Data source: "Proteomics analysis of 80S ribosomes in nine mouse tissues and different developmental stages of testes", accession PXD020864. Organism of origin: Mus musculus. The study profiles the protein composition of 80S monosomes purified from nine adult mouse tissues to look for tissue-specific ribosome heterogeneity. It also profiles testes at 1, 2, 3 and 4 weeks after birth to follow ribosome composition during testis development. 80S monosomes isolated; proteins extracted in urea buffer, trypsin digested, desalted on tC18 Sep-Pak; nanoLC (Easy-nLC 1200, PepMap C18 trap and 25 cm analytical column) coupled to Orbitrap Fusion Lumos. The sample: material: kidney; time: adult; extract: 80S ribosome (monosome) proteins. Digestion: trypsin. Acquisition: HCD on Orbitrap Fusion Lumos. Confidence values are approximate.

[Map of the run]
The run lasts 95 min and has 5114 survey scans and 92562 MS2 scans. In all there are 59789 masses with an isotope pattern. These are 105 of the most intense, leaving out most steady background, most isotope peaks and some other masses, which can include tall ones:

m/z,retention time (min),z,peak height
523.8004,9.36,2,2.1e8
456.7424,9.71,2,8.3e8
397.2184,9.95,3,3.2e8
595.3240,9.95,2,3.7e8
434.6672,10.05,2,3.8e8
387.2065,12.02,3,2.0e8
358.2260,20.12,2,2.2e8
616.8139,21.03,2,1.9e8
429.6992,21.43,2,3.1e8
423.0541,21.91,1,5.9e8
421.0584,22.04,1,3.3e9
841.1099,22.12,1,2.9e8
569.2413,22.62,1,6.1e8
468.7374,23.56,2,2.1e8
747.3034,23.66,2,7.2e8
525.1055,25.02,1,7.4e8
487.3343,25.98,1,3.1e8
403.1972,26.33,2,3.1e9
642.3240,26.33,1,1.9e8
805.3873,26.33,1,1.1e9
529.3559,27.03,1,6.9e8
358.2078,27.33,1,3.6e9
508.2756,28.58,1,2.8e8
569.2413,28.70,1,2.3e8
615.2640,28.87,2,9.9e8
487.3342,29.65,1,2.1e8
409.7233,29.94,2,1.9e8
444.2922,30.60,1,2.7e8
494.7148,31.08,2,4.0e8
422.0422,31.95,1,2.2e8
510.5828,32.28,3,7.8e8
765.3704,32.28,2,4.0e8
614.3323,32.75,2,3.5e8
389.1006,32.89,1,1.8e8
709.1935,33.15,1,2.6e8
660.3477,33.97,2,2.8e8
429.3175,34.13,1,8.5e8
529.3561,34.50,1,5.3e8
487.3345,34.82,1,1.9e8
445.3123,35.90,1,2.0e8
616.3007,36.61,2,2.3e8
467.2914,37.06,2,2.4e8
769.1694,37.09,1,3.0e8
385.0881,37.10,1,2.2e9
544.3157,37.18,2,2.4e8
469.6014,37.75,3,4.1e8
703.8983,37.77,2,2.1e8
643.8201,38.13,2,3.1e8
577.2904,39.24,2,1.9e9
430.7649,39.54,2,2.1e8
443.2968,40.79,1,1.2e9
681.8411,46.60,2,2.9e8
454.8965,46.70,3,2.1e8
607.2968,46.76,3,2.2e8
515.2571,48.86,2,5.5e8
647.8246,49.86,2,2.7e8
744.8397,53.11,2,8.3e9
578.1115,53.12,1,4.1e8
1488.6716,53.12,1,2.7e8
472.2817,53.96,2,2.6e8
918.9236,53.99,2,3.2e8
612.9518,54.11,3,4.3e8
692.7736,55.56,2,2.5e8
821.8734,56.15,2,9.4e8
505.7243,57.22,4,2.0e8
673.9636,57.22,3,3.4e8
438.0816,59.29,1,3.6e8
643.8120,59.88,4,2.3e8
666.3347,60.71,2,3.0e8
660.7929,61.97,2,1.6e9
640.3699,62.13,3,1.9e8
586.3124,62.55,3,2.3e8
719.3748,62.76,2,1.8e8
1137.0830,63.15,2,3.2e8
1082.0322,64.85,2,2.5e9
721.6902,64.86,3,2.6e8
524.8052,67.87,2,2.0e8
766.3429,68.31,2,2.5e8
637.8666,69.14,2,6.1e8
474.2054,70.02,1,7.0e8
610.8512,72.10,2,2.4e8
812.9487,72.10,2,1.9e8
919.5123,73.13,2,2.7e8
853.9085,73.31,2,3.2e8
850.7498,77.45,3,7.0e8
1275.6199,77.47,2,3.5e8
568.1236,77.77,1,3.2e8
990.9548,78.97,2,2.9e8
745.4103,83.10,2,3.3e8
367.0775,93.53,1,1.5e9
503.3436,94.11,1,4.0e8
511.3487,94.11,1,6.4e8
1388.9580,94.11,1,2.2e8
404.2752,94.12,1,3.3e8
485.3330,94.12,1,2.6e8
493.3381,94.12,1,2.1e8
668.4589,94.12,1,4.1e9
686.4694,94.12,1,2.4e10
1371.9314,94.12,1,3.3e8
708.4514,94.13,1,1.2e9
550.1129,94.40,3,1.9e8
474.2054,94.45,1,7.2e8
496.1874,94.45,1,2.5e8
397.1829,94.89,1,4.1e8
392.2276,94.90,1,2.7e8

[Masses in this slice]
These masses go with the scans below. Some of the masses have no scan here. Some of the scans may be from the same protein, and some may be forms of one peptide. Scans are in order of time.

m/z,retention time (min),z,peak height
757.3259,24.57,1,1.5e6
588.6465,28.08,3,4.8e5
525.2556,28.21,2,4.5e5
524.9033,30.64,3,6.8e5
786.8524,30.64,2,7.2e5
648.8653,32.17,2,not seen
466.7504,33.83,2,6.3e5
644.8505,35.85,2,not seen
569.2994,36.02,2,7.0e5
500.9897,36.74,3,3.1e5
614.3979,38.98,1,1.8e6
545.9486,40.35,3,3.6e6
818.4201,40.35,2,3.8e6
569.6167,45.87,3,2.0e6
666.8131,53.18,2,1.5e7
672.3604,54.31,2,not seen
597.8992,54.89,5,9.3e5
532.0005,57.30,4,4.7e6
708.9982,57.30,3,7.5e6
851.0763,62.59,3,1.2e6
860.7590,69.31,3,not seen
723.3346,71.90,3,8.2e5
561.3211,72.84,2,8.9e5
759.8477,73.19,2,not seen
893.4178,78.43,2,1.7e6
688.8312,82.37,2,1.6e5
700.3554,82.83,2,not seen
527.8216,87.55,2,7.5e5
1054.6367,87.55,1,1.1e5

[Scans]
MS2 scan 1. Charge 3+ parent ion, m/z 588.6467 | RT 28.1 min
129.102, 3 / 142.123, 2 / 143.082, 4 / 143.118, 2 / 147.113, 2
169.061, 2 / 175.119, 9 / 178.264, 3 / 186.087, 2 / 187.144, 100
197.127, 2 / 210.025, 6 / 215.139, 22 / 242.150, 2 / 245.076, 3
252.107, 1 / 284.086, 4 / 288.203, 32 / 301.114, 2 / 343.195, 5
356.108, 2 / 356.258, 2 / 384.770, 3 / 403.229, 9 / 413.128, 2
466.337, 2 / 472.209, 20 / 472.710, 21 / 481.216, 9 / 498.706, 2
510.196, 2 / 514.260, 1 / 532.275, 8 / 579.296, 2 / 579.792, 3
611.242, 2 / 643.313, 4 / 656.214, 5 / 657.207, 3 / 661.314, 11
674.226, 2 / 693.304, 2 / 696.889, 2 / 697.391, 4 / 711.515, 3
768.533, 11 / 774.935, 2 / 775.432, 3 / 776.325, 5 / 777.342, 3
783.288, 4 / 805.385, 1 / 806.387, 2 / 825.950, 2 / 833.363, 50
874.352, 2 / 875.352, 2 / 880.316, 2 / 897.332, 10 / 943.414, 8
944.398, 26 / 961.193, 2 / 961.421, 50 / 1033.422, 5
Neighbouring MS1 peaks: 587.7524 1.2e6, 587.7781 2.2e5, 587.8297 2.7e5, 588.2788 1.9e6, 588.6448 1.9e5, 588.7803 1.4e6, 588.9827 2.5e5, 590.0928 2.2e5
Candidate peptides: {"HNEETGDNVGPLIIKK": 0.90}
Explained peaks: y1-H2O at 129.10, y1 at 147.11, b2 at 252.11, y6(2+) at 356.26, y7(2+) at 384.77, b9(2+) at 498.71, b4 at 510.20, b5 at 611.24, y6 at 711.52, y7 at 768.53, b7 at 783.29, b8-NH3 at 880.32, b8 at 897.33
Likely co-fragmented peptide: TIQGDEEDLR, 2+, precursor 588.28. Ions: y1 at 175.12, b2 at 215.14, y2 at 288.20, b3 at 343.20, y3 at 403.23, y4 at 532.28, y5 at 661.31, y7 at 833.36, y8 at 961.42

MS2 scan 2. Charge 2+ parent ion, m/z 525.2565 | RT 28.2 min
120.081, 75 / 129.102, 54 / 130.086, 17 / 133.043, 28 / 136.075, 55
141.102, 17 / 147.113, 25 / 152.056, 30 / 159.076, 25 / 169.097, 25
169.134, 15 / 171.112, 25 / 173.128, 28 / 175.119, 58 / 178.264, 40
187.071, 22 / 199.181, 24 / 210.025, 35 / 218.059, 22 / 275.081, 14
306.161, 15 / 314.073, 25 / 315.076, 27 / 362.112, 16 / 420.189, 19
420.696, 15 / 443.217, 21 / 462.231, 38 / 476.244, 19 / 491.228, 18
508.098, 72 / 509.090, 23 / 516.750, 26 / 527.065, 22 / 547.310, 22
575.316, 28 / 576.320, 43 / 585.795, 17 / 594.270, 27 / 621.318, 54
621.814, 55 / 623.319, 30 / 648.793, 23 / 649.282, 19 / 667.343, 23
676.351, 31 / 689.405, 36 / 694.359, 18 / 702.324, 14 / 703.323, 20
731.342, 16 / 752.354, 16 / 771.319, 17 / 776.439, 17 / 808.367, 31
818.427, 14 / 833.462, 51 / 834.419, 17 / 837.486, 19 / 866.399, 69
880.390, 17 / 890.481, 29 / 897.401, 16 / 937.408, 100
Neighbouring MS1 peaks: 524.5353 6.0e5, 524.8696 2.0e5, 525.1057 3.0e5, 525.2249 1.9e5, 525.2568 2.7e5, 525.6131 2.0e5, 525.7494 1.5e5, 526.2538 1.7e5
Candidate peptides: {"C(cam)GGSLLTADR": 0.90}
Explained peaks: a1 at 133.04, y1 at 175.12, b2 at 218.06, b3 at 275.08, b4 at 362.11, y4 at 462.23, y5 at 575.32

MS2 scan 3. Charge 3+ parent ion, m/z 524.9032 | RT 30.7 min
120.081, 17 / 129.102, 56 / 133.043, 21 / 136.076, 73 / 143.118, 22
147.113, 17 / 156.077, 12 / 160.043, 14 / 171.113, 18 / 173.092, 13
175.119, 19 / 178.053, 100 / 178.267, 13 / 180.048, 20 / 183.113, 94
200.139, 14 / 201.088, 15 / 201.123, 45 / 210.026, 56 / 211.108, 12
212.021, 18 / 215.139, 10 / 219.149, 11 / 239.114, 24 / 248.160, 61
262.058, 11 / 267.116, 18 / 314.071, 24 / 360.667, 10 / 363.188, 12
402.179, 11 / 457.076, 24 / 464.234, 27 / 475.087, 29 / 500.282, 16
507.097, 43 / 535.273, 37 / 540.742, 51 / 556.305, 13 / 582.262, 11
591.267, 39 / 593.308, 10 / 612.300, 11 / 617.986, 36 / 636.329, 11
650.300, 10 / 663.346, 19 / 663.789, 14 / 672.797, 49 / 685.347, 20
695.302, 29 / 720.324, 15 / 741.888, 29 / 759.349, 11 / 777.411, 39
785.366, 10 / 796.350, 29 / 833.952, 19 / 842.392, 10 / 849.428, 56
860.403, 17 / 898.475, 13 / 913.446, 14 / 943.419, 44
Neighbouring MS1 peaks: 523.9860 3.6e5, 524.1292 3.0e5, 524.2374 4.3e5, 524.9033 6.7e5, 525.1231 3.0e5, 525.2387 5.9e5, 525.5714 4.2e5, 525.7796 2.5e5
Candidate peptides: {"EVYTHFTC(cam)ATDTK": 0.99}
Explained peaks: imm(F) at 120.08, y1-H2O at 129.10, imm(C(cam)) at 133.04, imm(Y) at 136.08, y1 at 147.11, y3-H2O(2+) at 173.09, a2 at 201.12, b2-H2O at 211.11, y2 at 248.16, y3 at 363.19, int(YTH) at 402.18, y4 at 464.23, y5 at 535.27, y9(2+) at 540.74, y10-H2O(2+) at 582.26, y10(2+) at 591.27, y11-H2O(2+) at 663.79, y11(2+) at 672.80, y6 at 695.30, b6-H2O at 759.35, y7 at 796.35, y8 at 943.42

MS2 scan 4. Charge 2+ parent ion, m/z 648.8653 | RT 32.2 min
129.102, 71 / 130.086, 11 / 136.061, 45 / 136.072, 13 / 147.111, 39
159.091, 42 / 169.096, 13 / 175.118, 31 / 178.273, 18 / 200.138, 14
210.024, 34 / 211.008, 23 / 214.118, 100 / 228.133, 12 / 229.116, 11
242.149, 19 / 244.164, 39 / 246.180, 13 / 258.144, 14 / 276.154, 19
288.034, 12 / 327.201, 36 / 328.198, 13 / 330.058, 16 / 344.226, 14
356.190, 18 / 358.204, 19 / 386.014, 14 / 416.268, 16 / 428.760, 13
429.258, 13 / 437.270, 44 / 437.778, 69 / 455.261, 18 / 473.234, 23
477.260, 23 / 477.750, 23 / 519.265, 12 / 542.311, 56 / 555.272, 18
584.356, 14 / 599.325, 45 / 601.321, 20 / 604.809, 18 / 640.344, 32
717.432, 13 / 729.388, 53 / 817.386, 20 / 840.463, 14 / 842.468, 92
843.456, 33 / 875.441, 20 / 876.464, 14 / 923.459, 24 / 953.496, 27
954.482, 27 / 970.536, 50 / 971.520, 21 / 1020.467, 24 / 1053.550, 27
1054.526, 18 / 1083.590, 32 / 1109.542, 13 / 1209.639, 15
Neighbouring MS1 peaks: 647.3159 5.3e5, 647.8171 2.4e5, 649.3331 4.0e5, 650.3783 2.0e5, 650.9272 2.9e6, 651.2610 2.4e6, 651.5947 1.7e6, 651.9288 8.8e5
Candidate peptides: {"VNLQIQKDNPK": 0.99}
Explained peaks: y1-H2O at 129.10, y1-NH3 at 130.09, y1 at 147.11, int(NL-CO) at 200.14, b2 at 214.12, int(NL) at 228.13, int(LQ) at 242.15, y2 at 244.16, b3 at 327.20, y6-H2O(2+) at 356.19, y3 at 358.20, b4 at 455.26, y4 at 473.23, y8-NH3(2+) at 477.26, y9(2+) at 542.31, y10(2+) at 599.33, y5 at 601.32, p-NH3(2+) at 640.34, y6 at 729.39, y7 at 842.47, y8-NH3 at 953.50, y8 at 970.54, b9 at 1053.55, y9 at 1083.59

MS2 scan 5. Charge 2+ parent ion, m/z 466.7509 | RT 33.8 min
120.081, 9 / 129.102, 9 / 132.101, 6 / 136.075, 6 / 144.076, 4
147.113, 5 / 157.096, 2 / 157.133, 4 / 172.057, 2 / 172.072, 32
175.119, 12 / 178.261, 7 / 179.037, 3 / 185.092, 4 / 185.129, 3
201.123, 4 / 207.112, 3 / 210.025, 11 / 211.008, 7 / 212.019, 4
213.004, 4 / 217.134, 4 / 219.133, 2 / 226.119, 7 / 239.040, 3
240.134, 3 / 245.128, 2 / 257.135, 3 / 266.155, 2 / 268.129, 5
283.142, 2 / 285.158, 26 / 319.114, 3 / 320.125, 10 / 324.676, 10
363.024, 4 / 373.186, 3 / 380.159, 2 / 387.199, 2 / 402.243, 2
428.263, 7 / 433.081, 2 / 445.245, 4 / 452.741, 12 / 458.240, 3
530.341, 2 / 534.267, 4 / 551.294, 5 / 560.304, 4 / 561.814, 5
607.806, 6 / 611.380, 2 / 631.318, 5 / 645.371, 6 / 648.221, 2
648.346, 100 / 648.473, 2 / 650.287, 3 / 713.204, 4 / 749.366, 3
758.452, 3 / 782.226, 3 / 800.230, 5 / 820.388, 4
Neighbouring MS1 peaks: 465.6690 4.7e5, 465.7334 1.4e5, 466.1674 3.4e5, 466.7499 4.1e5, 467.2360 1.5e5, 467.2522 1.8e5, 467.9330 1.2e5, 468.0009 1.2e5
Candidate peptides: {"NGIPFQTR": 0.50, "something unlisted": 0.50}
Explained peaks: imm(F) at 120.08, a2 at 144.08, b2 at 172.07, y1 at 175.12, int(PF-CO) at 217.13, int(PF) at 245.13, b3-NH3 at 268.13, b3 at 285.16, y5(2+) at 324.68, int(PFQ) at 373.19, y3-NH3 at 387.20, p-NH3(2+) at 458.24, y4-NH3 at 534.27, y4 at 551.29, y5-NH3 at 631.32, y5 at 648.35

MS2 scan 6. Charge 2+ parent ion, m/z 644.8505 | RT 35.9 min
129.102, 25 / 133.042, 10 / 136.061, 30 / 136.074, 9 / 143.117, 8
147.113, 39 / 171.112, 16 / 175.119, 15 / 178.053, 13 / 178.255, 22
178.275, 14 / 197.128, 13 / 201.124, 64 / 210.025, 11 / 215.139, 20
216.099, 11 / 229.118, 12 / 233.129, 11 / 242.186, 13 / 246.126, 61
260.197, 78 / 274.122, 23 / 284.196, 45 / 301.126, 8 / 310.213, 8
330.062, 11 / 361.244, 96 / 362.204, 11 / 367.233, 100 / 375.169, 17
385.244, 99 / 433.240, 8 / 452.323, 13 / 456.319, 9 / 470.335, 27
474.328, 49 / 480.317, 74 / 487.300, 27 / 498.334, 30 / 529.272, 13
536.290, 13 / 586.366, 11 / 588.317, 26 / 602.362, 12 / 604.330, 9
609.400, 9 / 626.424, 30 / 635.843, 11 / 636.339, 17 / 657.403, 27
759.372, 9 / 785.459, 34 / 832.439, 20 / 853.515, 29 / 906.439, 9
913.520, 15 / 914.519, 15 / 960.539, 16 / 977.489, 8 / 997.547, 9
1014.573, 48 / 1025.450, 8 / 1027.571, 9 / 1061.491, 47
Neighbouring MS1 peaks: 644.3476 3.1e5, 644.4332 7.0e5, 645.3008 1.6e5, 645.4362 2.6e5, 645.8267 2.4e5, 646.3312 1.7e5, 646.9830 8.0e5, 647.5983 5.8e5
Candidate peptides: none found

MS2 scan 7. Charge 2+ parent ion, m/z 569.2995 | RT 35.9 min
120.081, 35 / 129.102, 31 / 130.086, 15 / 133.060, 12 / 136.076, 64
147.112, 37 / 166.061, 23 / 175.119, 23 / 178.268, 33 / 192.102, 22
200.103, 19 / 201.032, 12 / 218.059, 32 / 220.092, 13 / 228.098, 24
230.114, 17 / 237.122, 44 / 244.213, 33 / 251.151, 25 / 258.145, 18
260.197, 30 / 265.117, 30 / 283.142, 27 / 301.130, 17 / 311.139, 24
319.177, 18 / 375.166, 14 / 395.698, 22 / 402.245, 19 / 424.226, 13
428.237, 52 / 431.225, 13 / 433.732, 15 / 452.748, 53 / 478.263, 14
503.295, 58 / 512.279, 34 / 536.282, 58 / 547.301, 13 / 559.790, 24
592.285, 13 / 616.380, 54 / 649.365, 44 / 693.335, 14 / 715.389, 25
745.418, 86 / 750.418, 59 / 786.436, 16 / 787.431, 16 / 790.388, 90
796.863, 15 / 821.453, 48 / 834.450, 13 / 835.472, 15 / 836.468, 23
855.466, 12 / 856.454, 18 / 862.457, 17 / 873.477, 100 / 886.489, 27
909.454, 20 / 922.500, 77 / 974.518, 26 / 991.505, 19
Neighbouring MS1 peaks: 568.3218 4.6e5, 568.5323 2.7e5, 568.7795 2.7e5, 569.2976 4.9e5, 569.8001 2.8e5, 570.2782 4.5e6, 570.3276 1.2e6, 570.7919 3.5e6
Candidate peptides: {"YTQELTLNR": 0.99}
Explained peaks: imm(Y) at 136.08, y1 at 175.12, a2 at 237.12, b2 at 265.12, b3-H2O at 375.17, y3 at 402.25, y7-H2O(2+) at 428.24, y4 at 503.30, y5 at 616.38, y6 at 745.42, y7-H2O at 855.47, y7-NH3 at 856.45, y7 at 873.48, y8 at 974.52
Likely co-fragmented peptide: GC(cam)TATLGNFAK, 2+, precursor 570.28. Ions: y1 at 147.11, b2 at 218.06, y5 at 536.28, y6 at 649.37, y7 at 750.42, y8 at 821.45, y9 at 922.50

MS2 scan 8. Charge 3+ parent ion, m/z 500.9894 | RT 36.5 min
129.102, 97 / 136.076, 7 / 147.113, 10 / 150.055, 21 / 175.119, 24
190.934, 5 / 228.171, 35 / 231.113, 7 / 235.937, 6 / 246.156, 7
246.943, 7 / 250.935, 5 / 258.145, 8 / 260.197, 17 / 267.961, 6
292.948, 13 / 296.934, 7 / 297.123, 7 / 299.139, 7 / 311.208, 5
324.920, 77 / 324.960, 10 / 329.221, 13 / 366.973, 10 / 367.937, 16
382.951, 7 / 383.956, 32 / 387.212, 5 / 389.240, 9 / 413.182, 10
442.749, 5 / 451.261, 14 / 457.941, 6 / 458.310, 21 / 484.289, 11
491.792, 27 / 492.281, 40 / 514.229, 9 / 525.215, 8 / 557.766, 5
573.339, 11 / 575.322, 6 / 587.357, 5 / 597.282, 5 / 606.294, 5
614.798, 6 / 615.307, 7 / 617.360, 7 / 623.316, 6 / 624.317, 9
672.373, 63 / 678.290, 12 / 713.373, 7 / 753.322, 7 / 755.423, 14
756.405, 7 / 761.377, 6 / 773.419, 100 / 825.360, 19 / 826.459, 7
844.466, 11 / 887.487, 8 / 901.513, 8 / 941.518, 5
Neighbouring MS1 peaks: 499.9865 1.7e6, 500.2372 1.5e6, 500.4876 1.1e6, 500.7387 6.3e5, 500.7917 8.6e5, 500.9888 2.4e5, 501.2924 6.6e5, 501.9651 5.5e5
Candidate peptides: not identified
Seems to contain ions of: VKTPWELK, 2+, precursor 500.79. Ions: y1 at 147.11, b2 at 228.17, y2 at 260.20, b3 at 329.22, y3 at 389.24, y4 at 575.32, y5 at 672.37, y6 at 773.42, y7 at 901.51

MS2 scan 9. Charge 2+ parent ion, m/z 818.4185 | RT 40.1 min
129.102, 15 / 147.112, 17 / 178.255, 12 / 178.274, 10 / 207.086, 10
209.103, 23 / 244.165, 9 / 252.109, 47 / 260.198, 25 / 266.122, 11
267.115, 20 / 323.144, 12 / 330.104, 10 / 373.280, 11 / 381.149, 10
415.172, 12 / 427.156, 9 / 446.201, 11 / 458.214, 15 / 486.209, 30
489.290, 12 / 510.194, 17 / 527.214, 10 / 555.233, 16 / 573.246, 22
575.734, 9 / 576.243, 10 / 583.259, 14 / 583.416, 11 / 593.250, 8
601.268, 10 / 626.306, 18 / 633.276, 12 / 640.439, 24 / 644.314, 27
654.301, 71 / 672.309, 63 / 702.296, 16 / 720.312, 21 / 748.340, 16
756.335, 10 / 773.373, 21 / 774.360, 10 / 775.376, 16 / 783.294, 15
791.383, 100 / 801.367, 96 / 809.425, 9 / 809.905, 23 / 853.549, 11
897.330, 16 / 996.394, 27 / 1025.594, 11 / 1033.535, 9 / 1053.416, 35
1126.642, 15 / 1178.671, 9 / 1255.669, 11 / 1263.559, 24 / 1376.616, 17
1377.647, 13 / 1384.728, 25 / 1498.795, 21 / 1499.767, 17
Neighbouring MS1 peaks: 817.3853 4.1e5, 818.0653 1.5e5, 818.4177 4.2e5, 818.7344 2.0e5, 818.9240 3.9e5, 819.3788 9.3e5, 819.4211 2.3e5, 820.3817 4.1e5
Compared with scan 1, the neutral mass is about 128.10 Da lighter. Shared peaks include scan 1's b2, b4, b7, b8 and y1. Moved by the same mass: scan 1's y6 to 583.42 (y5 here), y7 to 640.44 (y6 here).
Candidate peptides: {"HNEETGDNVGPLIIK": 0.99}
Explained peaks: y1-H2O at 129.10, y1 at 147.11, b2 at 252.11, y2 at 260.20, y3 at 373.28, b3 at 381.15, b4 at 510.19, b10(2+) at 527.21, b11(2+) at 575.73, y5 at 583.42, y6 at 640.44, b7 at 783.29, p-NH3(2+) at 809.91, y8 at 853.55, b8 at 897.33, b9 at 996.39, y10 at 1025.59, b10 at 1053.42, y11 at 1126.64, y12 at 1255.67, b12 at 1263.56, y13 at 1384.73

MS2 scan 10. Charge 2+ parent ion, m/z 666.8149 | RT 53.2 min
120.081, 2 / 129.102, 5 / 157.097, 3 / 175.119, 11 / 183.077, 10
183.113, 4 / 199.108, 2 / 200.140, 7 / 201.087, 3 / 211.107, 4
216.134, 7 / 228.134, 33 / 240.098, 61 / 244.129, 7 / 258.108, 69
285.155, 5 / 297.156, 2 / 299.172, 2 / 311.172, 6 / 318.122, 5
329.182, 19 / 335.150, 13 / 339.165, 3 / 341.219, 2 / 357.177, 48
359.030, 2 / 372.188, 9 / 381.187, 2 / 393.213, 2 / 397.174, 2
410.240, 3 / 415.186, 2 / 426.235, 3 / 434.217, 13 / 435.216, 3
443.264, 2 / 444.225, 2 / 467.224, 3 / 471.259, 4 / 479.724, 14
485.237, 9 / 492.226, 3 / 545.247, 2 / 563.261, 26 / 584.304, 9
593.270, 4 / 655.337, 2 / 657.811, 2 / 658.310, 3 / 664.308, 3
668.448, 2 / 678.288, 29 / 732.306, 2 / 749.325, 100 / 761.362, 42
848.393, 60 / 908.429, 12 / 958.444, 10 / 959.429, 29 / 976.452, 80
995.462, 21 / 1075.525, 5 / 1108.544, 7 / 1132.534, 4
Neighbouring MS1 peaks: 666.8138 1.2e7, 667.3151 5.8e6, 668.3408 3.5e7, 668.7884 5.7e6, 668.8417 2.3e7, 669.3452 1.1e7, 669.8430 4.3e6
Candidate peptides: {"(ac)-ASGVQVADEVC(cam)R": 0.99}
Explained peaks: int(GV-CO) at 129.10, int(GV) at 157.10, y1 at 175.12, b2-H2O at 183.08, int(VQ-CO) at 200.14, b2 at 201.09, int(VQ) at 228.13, b3-H2O at 240.10, int(SGV) at 244.13, b3 at 258.11, int(GVQ) at 285.16, int(QVA) at 299.17, y2-NH3 at 318.12, a4 at 329.18, y2 at 335.15, b4-H2O at 339.17, b4 at 357.18, int(SGVQ) at 372.19, int(VADE) at 415.19, y3 at 434.22, b5-H2O at 467.22, y8-H2O(2+) at 479.72, b5 at 485.24, y4-H2O at 545.25, y4 at 563.26, b6 at 584.30, b7 at 655.34, p-H2O(2+) at 657.81, p-H2O(2+)+i at 658.31, y5 at 678.29, y6-NH3 at 732.31, y6 at 749.33, y7 at 848.39, y8-H2O at 958.44, y8-NH3 at 959.43, y8 at 976.45, y9 at 1075.53, y10 at 1132.53

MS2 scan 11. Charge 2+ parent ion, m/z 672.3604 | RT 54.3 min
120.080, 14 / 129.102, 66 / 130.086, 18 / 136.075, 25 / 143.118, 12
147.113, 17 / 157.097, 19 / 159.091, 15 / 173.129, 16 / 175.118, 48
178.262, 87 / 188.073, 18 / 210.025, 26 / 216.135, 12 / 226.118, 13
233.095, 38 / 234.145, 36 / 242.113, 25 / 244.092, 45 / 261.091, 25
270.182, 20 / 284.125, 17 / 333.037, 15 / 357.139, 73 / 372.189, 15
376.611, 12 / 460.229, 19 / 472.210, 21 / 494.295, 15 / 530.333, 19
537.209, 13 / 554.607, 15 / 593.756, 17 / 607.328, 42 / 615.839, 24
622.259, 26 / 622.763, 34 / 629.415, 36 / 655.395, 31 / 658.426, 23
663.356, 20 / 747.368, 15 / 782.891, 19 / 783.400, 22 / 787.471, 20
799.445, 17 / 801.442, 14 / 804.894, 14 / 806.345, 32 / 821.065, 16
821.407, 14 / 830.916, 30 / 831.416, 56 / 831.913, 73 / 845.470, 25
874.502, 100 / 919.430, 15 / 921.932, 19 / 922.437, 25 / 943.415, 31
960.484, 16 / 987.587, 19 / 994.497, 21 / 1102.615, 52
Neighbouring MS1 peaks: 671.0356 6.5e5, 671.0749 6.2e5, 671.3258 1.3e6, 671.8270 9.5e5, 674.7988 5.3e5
Candidate peptides: {"(ac)-AQDLSEKELLR": 0.99}
Explained peaks: y1 at 175.12, b2 at 242.11, b3 at 357.14, y8(2+) at 494.30, y4 at 530.33, y10-NH3(2+) at 607.33, y10(2+) at 615.84, y5 at 658.43, p-H2O(2+) at 663.36, y6 at 787.47, y7 at 874.50, y8 at 987.59, y9 at 1102.62

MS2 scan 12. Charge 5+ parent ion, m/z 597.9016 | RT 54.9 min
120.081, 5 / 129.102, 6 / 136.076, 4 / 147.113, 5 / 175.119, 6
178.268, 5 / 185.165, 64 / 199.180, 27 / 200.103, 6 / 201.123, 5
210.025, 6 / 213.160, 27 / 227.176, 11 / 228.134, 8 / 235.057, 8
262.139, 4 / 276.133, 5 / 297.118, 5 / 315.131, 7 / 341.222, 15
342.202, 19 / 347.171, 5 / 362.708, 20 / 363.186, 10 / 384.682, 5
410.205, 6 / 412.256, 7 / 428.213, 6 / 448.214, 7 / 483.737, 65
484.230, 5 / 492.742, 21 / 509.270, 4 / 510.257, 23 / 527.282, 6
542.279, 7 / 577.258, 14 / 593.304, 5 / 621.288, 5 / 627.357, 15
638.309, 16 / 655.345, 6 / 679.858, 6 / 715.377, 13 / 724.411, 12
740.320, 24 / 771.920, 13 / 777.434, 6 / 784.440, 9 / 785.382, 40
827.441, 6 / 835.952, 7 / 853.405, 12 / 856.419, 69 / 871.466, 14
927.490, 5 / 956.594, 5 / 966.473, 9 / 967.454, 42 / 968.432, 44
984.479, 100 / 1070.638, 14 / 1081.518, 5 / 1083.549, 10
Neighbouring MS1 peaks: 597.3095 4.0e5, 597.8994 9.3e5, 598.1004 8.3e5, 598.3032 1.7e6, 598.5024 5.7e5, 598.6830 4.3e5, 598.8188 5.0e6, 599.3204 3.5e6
Candidate peptides: {"ENALVQMADGSQAQLAMSHLNGHKLHGK": 0.90}
Explained peaks: y1-H2O at 129.10, y1 at 147.11, b3-H2O at 297.12, b3 at 315.13, b4-H2O at 410.21, b4 at 428.21, b5-H2O at 509.27, b5-NH3 at 510.26, b5 at 527.28, b6-NH3 at 638.31, b6 at 655.35, y12(2+) at 679.86, y13(2+) at 715.38, y14(2+) at 771.92, y15-NH3(2+) at 827.44, y15(2+) at 835.95, y16(2+) at 871.47
Likely co-fragmented peptide: LVQAFQFTDK, 2+, precursor 598.82. Ions: b2 at 213.16, y2 at 262.14, y3 at 363.19, b4 at 412.26, y6 at 785.38, y7 at 856.42, y8 at 984.48, y9 at 1083.55

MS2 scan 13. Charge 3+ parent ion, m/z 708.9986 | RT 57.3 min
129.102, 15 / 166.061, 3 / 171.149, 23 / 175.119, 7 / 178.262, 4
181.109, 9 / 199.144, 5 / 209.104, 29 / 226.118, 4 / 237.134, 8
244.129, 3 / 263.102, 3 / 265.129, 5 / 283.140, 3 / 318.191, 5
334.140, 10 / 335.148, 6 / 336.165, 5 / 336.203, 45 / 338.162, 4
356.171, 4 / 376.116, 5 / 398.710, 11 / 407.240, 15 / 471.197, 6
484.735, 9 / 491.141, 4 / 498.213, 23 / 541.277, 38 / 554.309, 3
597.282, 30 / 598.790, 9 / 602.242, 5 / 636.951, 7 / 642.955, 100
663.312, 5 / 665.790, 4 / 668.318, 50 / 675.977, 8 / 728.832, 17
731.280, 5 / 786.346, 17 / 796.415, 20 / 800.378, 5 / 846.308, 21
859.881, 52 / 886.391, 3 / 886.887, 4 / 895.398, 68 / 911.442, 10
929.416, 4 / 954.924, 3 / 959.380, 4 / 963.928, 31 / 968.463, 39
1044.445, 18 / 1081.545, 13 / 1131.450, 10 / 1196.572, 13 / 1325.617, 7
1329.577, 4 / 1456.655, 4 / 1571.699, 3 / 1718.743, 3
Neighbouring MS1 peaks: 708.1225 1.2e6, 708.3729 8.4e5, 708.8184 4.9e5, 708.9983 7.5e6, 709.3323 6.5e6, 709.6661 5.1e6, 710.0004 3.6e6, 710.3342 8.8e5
Candidate peptides: {"VVHAFDMEDLGDKAVYC(cam)R": 0.99}
Explained peaks: a2 at 171.15, y1 at 175.12, int(HA-CO) at 181.11, b2 at 199.14, int(HA) at 209.10, int(VH) at 237.13, int(DK) at 244.13, int(FD) at 263.10, b3-H2O at 318.19, int(AFD) at 334.14, y2 at 335.15, b3 at 336.20, int(HAF) at 356.17, int(DME) at 376.12, y6(2+) at 398.71, b4 at 407.24, int(HAFD) at 471.20, y8(2+) at 484.74, int(DMED) at 491.14, y3 at 498.21, y9(2+) at 541.28, b5 at 554.31, y4 at 597.28, y10(2+) at 598.79, y16(3+) at 642.96, y11(2+) at 663.31, y5 at 668.32, y17(3+) at 675.98, y12(2+) at 728.83, y13(2+) at 786.35, y6 at 796.42, b7 at 800.38, y14(2+) at 859.88, y15-H2O(2+) at 886.39, y15-NH3(2+) at 886.89, y15(2+) at 895.40, y7 at 911.44, b8 at 929.42, y16-H2O(2+) at 954.92, y16(2+) at 963.93, y8 at 968.46, b9 at 1044.45, y9 at 1081.55, y10 at 1196.57, y11 at 1325.62, b12 at 1329.58, y12 at 1456.66, y14 at 1718.74

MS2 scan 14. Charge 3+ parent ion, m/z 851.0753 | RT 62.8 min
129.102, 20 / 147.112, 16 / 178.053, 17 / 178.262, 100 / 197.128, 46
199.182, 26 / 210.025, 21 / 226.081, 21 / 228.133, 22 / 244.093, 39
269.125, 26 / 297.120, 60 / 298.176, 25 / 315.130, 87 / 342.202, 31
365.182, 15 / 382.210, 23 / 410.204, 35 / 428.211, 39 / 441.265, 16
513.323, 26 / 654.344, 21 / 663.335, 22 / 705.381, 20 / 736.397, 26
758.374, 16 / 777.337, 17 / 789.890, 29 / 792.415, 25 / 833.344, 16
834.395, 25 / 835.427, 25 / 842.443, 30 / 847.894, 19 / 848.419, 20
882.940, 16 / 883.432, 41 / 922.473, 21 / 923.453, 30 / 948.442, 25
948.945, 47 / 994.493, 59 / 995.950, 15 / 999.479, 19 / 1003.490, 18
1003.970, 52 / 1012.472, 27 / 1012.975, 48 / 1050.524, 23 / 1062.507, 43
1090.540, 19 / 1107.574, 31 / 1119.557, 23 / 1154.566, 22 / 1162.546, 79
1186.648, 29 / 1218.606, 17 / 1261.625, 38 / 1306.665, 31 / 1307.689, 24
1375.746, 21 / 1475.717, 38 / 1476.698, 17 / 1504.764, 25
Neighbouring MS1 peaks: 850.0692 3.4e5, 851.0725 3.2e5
Relative to scan 12, this peptide measures about 434.27 Da lighter. The peaks in common include that scan's b3, b4 and y1.
Candidate peptides: {"ENALVQMADGSQ(deam)AQLAMSHLNGHK": 0.55, "ENALVQ(deam)MADGSQAQLAMSHLNGHK": 0.25, "something unlisted": 0.20}
Explained peaks (top candidate): y1-H2O at 129.10, y1 at 147.11, b2-H2O at 226.08, int(VQ) at 228.13, b2 at 244.09, b3-H2O at 297.12, b3 at 315.13, b4-H2O at 410.20, b4 at 428.21, y6 at 705.38, y7 at 792.42, y16(2+) at 847.89, y17(2+) at 883.43, y8 at 923.45, y18(2+) at 948.95, y9 at 994.49, y19-H2O(2+) at 1003.97, y19(2+) at 1012.98, y20(2+) at 1062.51, y10-NH3 at 1090.54, y10 at 1107.57, y22(2+) at 1154.57, y11-NH3 at 1218.61, y12 at 1306.67

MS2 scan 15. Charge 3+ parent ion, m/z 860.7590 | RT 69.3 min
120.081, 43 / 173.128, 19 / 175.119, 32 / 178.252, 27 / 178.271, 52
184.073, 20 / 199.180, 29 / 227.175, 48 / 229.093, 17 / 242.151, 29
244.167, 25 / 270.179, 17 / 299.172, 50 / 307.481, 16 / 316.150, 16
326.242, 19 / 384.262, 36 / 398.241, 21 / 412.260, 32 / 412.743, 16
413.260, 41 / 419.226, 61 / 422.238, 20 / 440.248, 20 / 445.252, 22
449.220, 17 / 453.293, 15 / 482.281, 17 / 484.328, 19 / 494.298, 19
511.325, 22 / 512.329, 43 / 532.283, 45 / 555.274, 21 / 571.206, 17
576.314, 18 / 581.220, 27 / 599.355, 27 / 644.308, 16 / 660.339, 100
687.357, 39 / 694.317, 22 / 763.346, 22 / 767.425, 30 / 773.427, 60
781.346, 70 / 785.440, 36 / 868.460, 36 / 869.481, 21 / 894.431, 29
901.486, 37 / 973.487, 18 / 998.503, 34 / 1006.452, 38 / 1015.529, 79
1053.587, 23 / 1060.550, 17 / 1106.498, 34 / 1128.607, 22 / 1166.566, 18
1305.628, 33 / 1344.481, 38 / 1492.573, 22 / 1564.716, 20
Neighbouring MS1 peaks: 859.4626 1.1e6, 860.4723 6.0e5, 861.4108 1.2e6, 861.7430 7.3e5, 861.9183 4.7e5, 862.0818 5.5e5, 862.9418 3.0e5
Candidate peptides: unassigned

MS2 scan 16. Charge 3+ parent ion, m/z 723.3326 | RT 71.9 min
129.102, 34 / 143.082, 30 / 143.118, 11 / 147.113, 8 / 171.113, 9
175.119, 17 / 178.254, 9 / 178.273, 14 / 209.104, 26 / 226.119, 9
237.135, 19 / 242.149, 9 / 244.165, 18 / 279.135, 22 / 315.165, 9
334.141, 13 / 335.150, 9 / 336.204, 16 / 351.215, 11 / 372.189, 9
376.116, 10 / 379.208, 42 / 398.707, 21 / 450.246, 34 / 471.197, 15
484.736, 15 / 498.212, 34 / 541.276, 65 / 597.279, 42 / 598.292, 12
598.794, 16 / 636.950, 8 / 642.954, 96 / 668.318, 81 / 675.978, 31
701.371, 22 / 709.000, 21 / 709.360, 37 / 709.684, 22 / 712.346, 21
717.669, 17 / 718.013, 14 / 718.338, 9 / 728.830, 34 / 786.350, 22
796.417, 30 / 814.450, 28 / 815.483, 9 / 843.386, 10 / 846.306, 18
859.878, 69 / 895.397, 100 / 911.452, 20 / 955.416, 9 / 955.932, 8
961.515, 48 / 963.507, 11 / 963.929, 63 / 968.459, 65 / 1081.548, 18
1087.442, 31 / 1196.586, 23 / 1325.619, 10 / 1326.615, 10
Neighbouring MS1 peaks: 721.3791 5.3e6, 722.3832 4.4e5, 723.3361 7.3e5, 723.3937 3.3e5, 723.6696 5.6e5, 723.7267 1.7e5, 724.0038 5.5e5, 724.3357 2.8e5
Relative to scan 13, this peptide measures about 43.00 Da heavier. The peaks in common include scan 13's y10(2+), y11, y12(2+), y14(2+), y15(2+), y16(2+), y16(3+) and y17(3+). Shifted by that mass: that scan's b2 to 242.15, b3 to 379.21, b4 to 450.25, b7 to 843.39, b9 to 1087.44.
Candidate peptides: {"(carb)-VVHAFDMEDLGDKAVYC(cam)R": 0.90}
Explained peaks: b1 at 143.08, int(LG-CO) at 143.12, int(LG) at 171.11, y1 at 175.12, int(HA) at 209.10, int(VH) at 237.14, b2 at 242.15, int(DKA) at 315.17, int(AFD) at 334.14, y2 at 335.15, a3 at 351.22, int(GDKA) at 372.19, int(DME) at 376.12, b3 at 379.21, y6(2+) at 398.71, b4 at 450.25, int(HAFD) at 471.20, y8(2+) at 484.74, y3 at 498.21, y9(2+) at 541.28, y4 at 597.28, y10(2+) at 598.79, y16(3+) at 642.95, y5 at 668.32, y17(3+) at 675.98, b6 at 712.35, p-NH3(3+) at 717.67, y12(2+) at 728.83, b14(2+) at 786.35, y6 at 796.42, b7 at 843.39, y14(2+) at 859.88, y15(2+) at 895.40, y7 at 911.45, y16-NH3(2+) at 955.42, y16(2+) at 963.93, y8 at 968.46, y9 at 1081.55, b9 at 1087.44, y10 at 1196.59, y11 at 1325.62, y11+i at 1326.62

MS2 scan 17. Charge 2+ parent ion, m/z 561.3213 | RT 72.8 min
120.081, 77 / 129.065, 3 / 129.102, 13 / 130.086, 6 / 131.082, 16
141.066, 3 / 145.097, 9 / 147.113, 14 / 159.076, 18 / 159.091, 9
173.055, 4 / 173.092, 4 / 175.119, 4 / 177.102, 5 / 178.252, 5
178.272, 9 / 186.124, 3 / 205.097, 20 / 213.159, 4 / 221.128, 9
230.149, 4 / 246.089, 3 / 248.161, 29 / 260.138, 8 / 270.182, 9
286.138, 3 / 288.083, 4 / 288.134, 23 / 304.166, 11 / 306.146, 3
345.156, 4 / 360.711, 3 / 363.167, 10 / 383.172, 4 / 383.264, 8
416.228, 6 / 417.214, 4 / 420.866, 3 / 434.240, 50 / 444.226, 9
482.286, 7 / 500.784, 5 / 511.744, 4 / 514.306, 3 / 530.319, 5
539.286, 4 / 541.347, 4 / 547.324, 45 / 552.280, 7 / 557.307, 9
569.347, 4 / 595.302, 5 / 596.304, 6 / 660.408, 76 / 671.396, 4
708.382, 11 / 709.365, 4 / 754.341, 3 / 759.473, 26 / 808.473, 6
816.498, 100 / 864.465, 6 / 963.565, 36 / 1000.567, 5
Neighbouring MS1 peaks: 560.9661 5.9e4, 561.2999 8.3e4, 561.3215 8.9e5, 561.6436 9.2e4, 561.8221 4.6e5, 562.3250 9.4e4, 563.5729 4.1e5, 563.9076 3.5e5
Candidate peptides: {"GTFGVLLWTK": 0.99}
Explained peaks: imm(F) at 120.08, y1-H2O at 129.10, y1-NH3 at 130.09, a2 at 131.08, b2-H2O at 141.07, y1 at 147.11, b2 at 159.08, imm(W) at 159.09, int(FG-CO) at 177.10, int(FG) at 205.10, int(VL) at 213.16, y2-H2O at 230.15, y2 at 248.16, int(GVL) at 270.18, b3-H2O at 288.13, int(FGV) at 304.17, b3 at 306.15, b4-H2O at 345.16, b4 at 363.17, int(GVLL) at 383.26, y3-H2O at 416.23, y3-NH3 at 417.21, y3 at 434.24, b5-H2O at 444.23, y8(2+) at 482.29, y4 at 547.32, b6-H2O at 557.31, y5 at 660.41, y6 at 759.47, y7 at 816.50, y8 at 963.57

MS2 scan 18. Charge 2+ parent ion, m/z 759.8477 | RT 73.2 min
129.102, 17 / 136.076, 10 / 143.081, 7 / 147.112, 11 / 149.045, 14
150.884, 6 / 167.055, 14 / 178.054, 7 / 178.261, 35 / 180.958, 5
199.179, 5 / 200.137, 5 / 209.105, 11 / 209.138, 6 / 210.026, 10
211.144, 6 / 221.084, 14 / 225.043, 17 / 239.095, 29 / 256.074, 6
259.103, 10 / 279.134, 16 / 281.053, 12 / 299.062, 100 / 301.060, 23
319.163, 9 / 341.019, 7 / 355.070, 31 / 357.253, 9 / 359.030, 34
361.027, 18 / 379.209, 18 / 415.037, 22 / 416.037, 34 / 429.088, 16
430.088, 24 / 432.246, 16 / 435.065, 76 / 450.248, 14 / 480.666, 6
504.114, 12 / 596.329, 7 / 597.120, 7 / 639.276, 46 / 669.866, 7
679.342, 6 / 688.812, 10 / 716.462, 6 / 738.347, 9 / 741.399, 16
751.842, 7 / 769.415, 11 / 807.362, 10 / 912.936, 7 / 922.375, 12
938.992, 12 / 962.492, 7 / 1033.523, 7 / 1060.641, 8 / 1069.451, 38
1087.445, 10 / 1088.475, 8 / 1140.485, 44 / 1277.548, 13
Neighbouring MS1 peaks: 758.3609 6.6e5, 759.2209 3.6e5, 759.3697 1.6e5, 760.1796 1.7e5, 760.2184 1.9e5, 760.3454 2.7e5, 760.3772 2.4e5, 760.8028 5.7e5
Against scan 16, the neutral mass is about 649.30 Da lighter. Recurring here: scan 16's b1, b3, b4 and b9. Shifted by that mass, divided by the ion's charge: scan 16's y8 to 319.16 (y3 here), y9 to 432.25 (y4 here), y16(2+) to 639.28 (y11(2+) here).
Candidate peptides: {"(carb)-VVHAFDMEDLGDK": 0.85, "something unlisted": 0.15}
Explained peaks: y1-H2O at 129.10, b1 at 143.08, y1 at 147.11, y3 at 319.16, b3 at 379.21, y4 at 432.25, b4 at 450.25, y11(2+) at 639.28, y12(2+) at 688.81, y7 at 807.36, y8 at 922.38, y9 at 1069.45, b9 at 1087.45, y10 at 1140.49, y11 at 1277.55

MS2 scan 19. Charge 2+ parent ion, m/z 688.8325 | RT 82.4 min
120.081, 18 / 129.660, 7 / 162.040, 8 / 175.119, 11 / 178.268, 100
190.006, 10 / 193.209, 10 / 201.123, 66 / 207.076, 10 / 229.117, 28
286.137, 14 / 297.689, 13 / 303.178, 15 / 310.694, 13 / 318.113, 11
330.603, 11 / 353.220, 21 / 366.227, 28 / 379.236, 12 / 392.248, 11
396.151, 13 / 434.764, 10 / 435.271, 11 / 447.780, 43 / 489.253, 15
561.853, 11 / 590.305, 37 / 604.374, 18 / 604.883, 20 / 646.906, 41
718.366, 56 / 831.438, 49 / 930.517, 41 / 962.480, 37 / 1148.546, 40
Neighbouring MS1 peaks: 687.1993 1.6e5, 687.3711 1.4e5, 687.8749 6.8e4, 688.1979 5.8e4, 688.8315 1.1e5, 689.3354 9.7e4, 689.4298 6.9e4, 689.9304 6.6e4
Candidate peptides: {"DLGEMLQTWGAR": 0.99}
Explained peaks: y1 at 175.12, a2 at 201.12, b2 at 229.12, b3 at 286.14, y3 at 303.18, y4 at 489.25, y5 at 590.31, y6 at 718.37, y7 at 831.44, y8 at 962.48, y10 at 1148.55

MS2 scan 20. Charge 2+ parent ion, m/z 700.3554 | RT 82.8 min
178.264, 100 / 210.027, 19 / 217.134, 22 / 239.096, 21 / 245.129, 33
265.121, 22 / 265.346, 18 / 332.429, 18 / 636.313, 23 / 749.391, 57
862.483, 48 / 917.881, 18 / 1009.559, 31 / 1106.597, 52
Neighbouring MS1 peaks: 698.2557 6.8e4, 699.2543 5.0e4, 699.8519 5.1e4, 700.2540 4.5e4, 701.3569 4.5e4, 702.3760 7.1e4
Candidate peptides: {"EYPFILDAFQR isolated at M+1": 0.90}
Explained peaks: int(PF-CO) at 217.13, int(PF) at 245.13, a2 at 265.12, y5 at 636.31, y6 at 749.39, y7 at 862.48, y8 at 1009.56, y9 at 1106.60

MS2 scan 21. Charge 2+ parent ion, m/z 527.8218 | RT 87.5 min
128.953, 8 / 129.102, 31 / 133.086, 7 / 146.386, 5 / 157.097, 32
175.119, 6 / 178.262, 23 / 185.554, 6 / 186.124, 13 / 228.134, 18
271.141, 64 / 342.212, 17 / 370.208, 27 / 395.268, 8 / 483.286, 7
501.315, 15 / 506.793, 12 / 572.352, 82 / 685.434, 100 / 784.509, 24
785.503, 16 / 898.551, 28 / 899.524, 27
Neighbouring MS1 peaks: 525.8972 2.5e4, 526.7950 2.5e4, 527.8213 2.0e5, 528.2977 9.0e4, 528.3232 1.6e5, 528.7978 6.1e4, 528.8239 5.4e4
Candidate peptides: {"QQLLLLNGR": 0.90}
Explained peaks: y1 at 175.12, int(LN) at 228.13, a3 at 342.21, b3 at 370.21, b4 at 483.29, y5 at 572.35, y6 at 685.43

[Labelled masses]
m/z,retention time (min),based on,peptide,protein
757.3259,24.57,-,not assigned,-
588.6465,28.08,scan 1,HNEETGDNVGPLIIKK,Cisd1
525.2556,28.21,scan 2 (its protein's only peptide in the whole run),C(cam)GGSLLTADR,Ostm1 (rests on one peptide)
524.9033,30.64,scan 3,EVYTHFTC(cam)ATDTK,Gnai3
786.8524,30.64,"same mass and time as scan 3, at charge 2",EVYTHFTC(cam)ATDTK,Gnai3
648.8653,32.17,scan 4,VNLQIQKDNPK,Cisd1
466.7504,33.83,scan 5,NGIPFQTR (uncertain),"Gstt2, if the peptide is right"
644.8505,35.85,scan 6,not assigned,-
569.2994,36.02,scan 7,YTQELTLNR,Itga6
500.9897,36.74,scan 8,not assigned,-
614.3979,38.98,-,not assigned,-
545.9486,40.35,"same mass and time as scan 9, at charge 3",HNEETGDNVGPLIIK,Cisd1
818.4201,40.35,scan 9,HNEETGDNVGPLIIK,Cisd1
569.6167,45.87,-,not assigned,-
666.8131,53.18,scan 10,(ac)-ASGVQVADEVC(cam)R,Dstn
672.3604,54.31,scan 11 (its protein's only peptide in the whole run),(ac)-AQDLSEKELLR,Gngt2 (rests on one peptide)
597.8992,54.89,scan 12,ENALVQMADGSQAQLAMSHLNGHKLHGK,Ptbp1
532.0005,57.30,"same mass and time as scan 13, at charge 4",VVHAFDMEDLGDKAVYC(cam)R,Cisd1
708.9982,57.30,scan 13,VVHAFDMEDLGDKAVYC(cam)R,Cisd1
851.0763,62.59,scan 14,ENALVQMADGSQ(deam)AQLAMSHLNGHK (uncertain),"Ptbp1, if the peptide is right"
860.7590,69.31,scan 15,not assigned,-
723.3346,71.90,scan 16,(carb)-VVHAFDMEDLGDKAVYC(cam)R,Cisd1
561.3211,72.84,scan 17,GTFGVLLWTK,Gstt2
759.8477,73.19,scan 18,(carb)-VVHAFDMEDLGDK,Cisd1
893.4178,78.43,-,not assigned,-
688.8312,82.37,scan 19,DLGEMLQTWGAR,Ccdc22
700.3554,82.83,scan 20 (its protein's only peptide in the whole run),EYPFILDAFQR isolated at M+1,Mtrex (rests on one peptide)
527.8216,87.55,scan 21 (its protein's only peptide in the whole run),QQLLLLNGR,Syne1 (rests on one peptide)
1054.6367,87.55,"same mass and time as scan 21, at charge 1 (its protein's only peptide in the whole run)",QQLLLLNGR,Syne1 (rests on one peptide)

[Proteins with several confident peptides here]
- Scans 1, 4, 9, 13, 16 and 18: 5 peptides of CDGSH iron-sulfur domain-containing protein 1 (Cisd1, Q91WS0). These scans cover residues 45-73 and 90-105 of its 108 residues.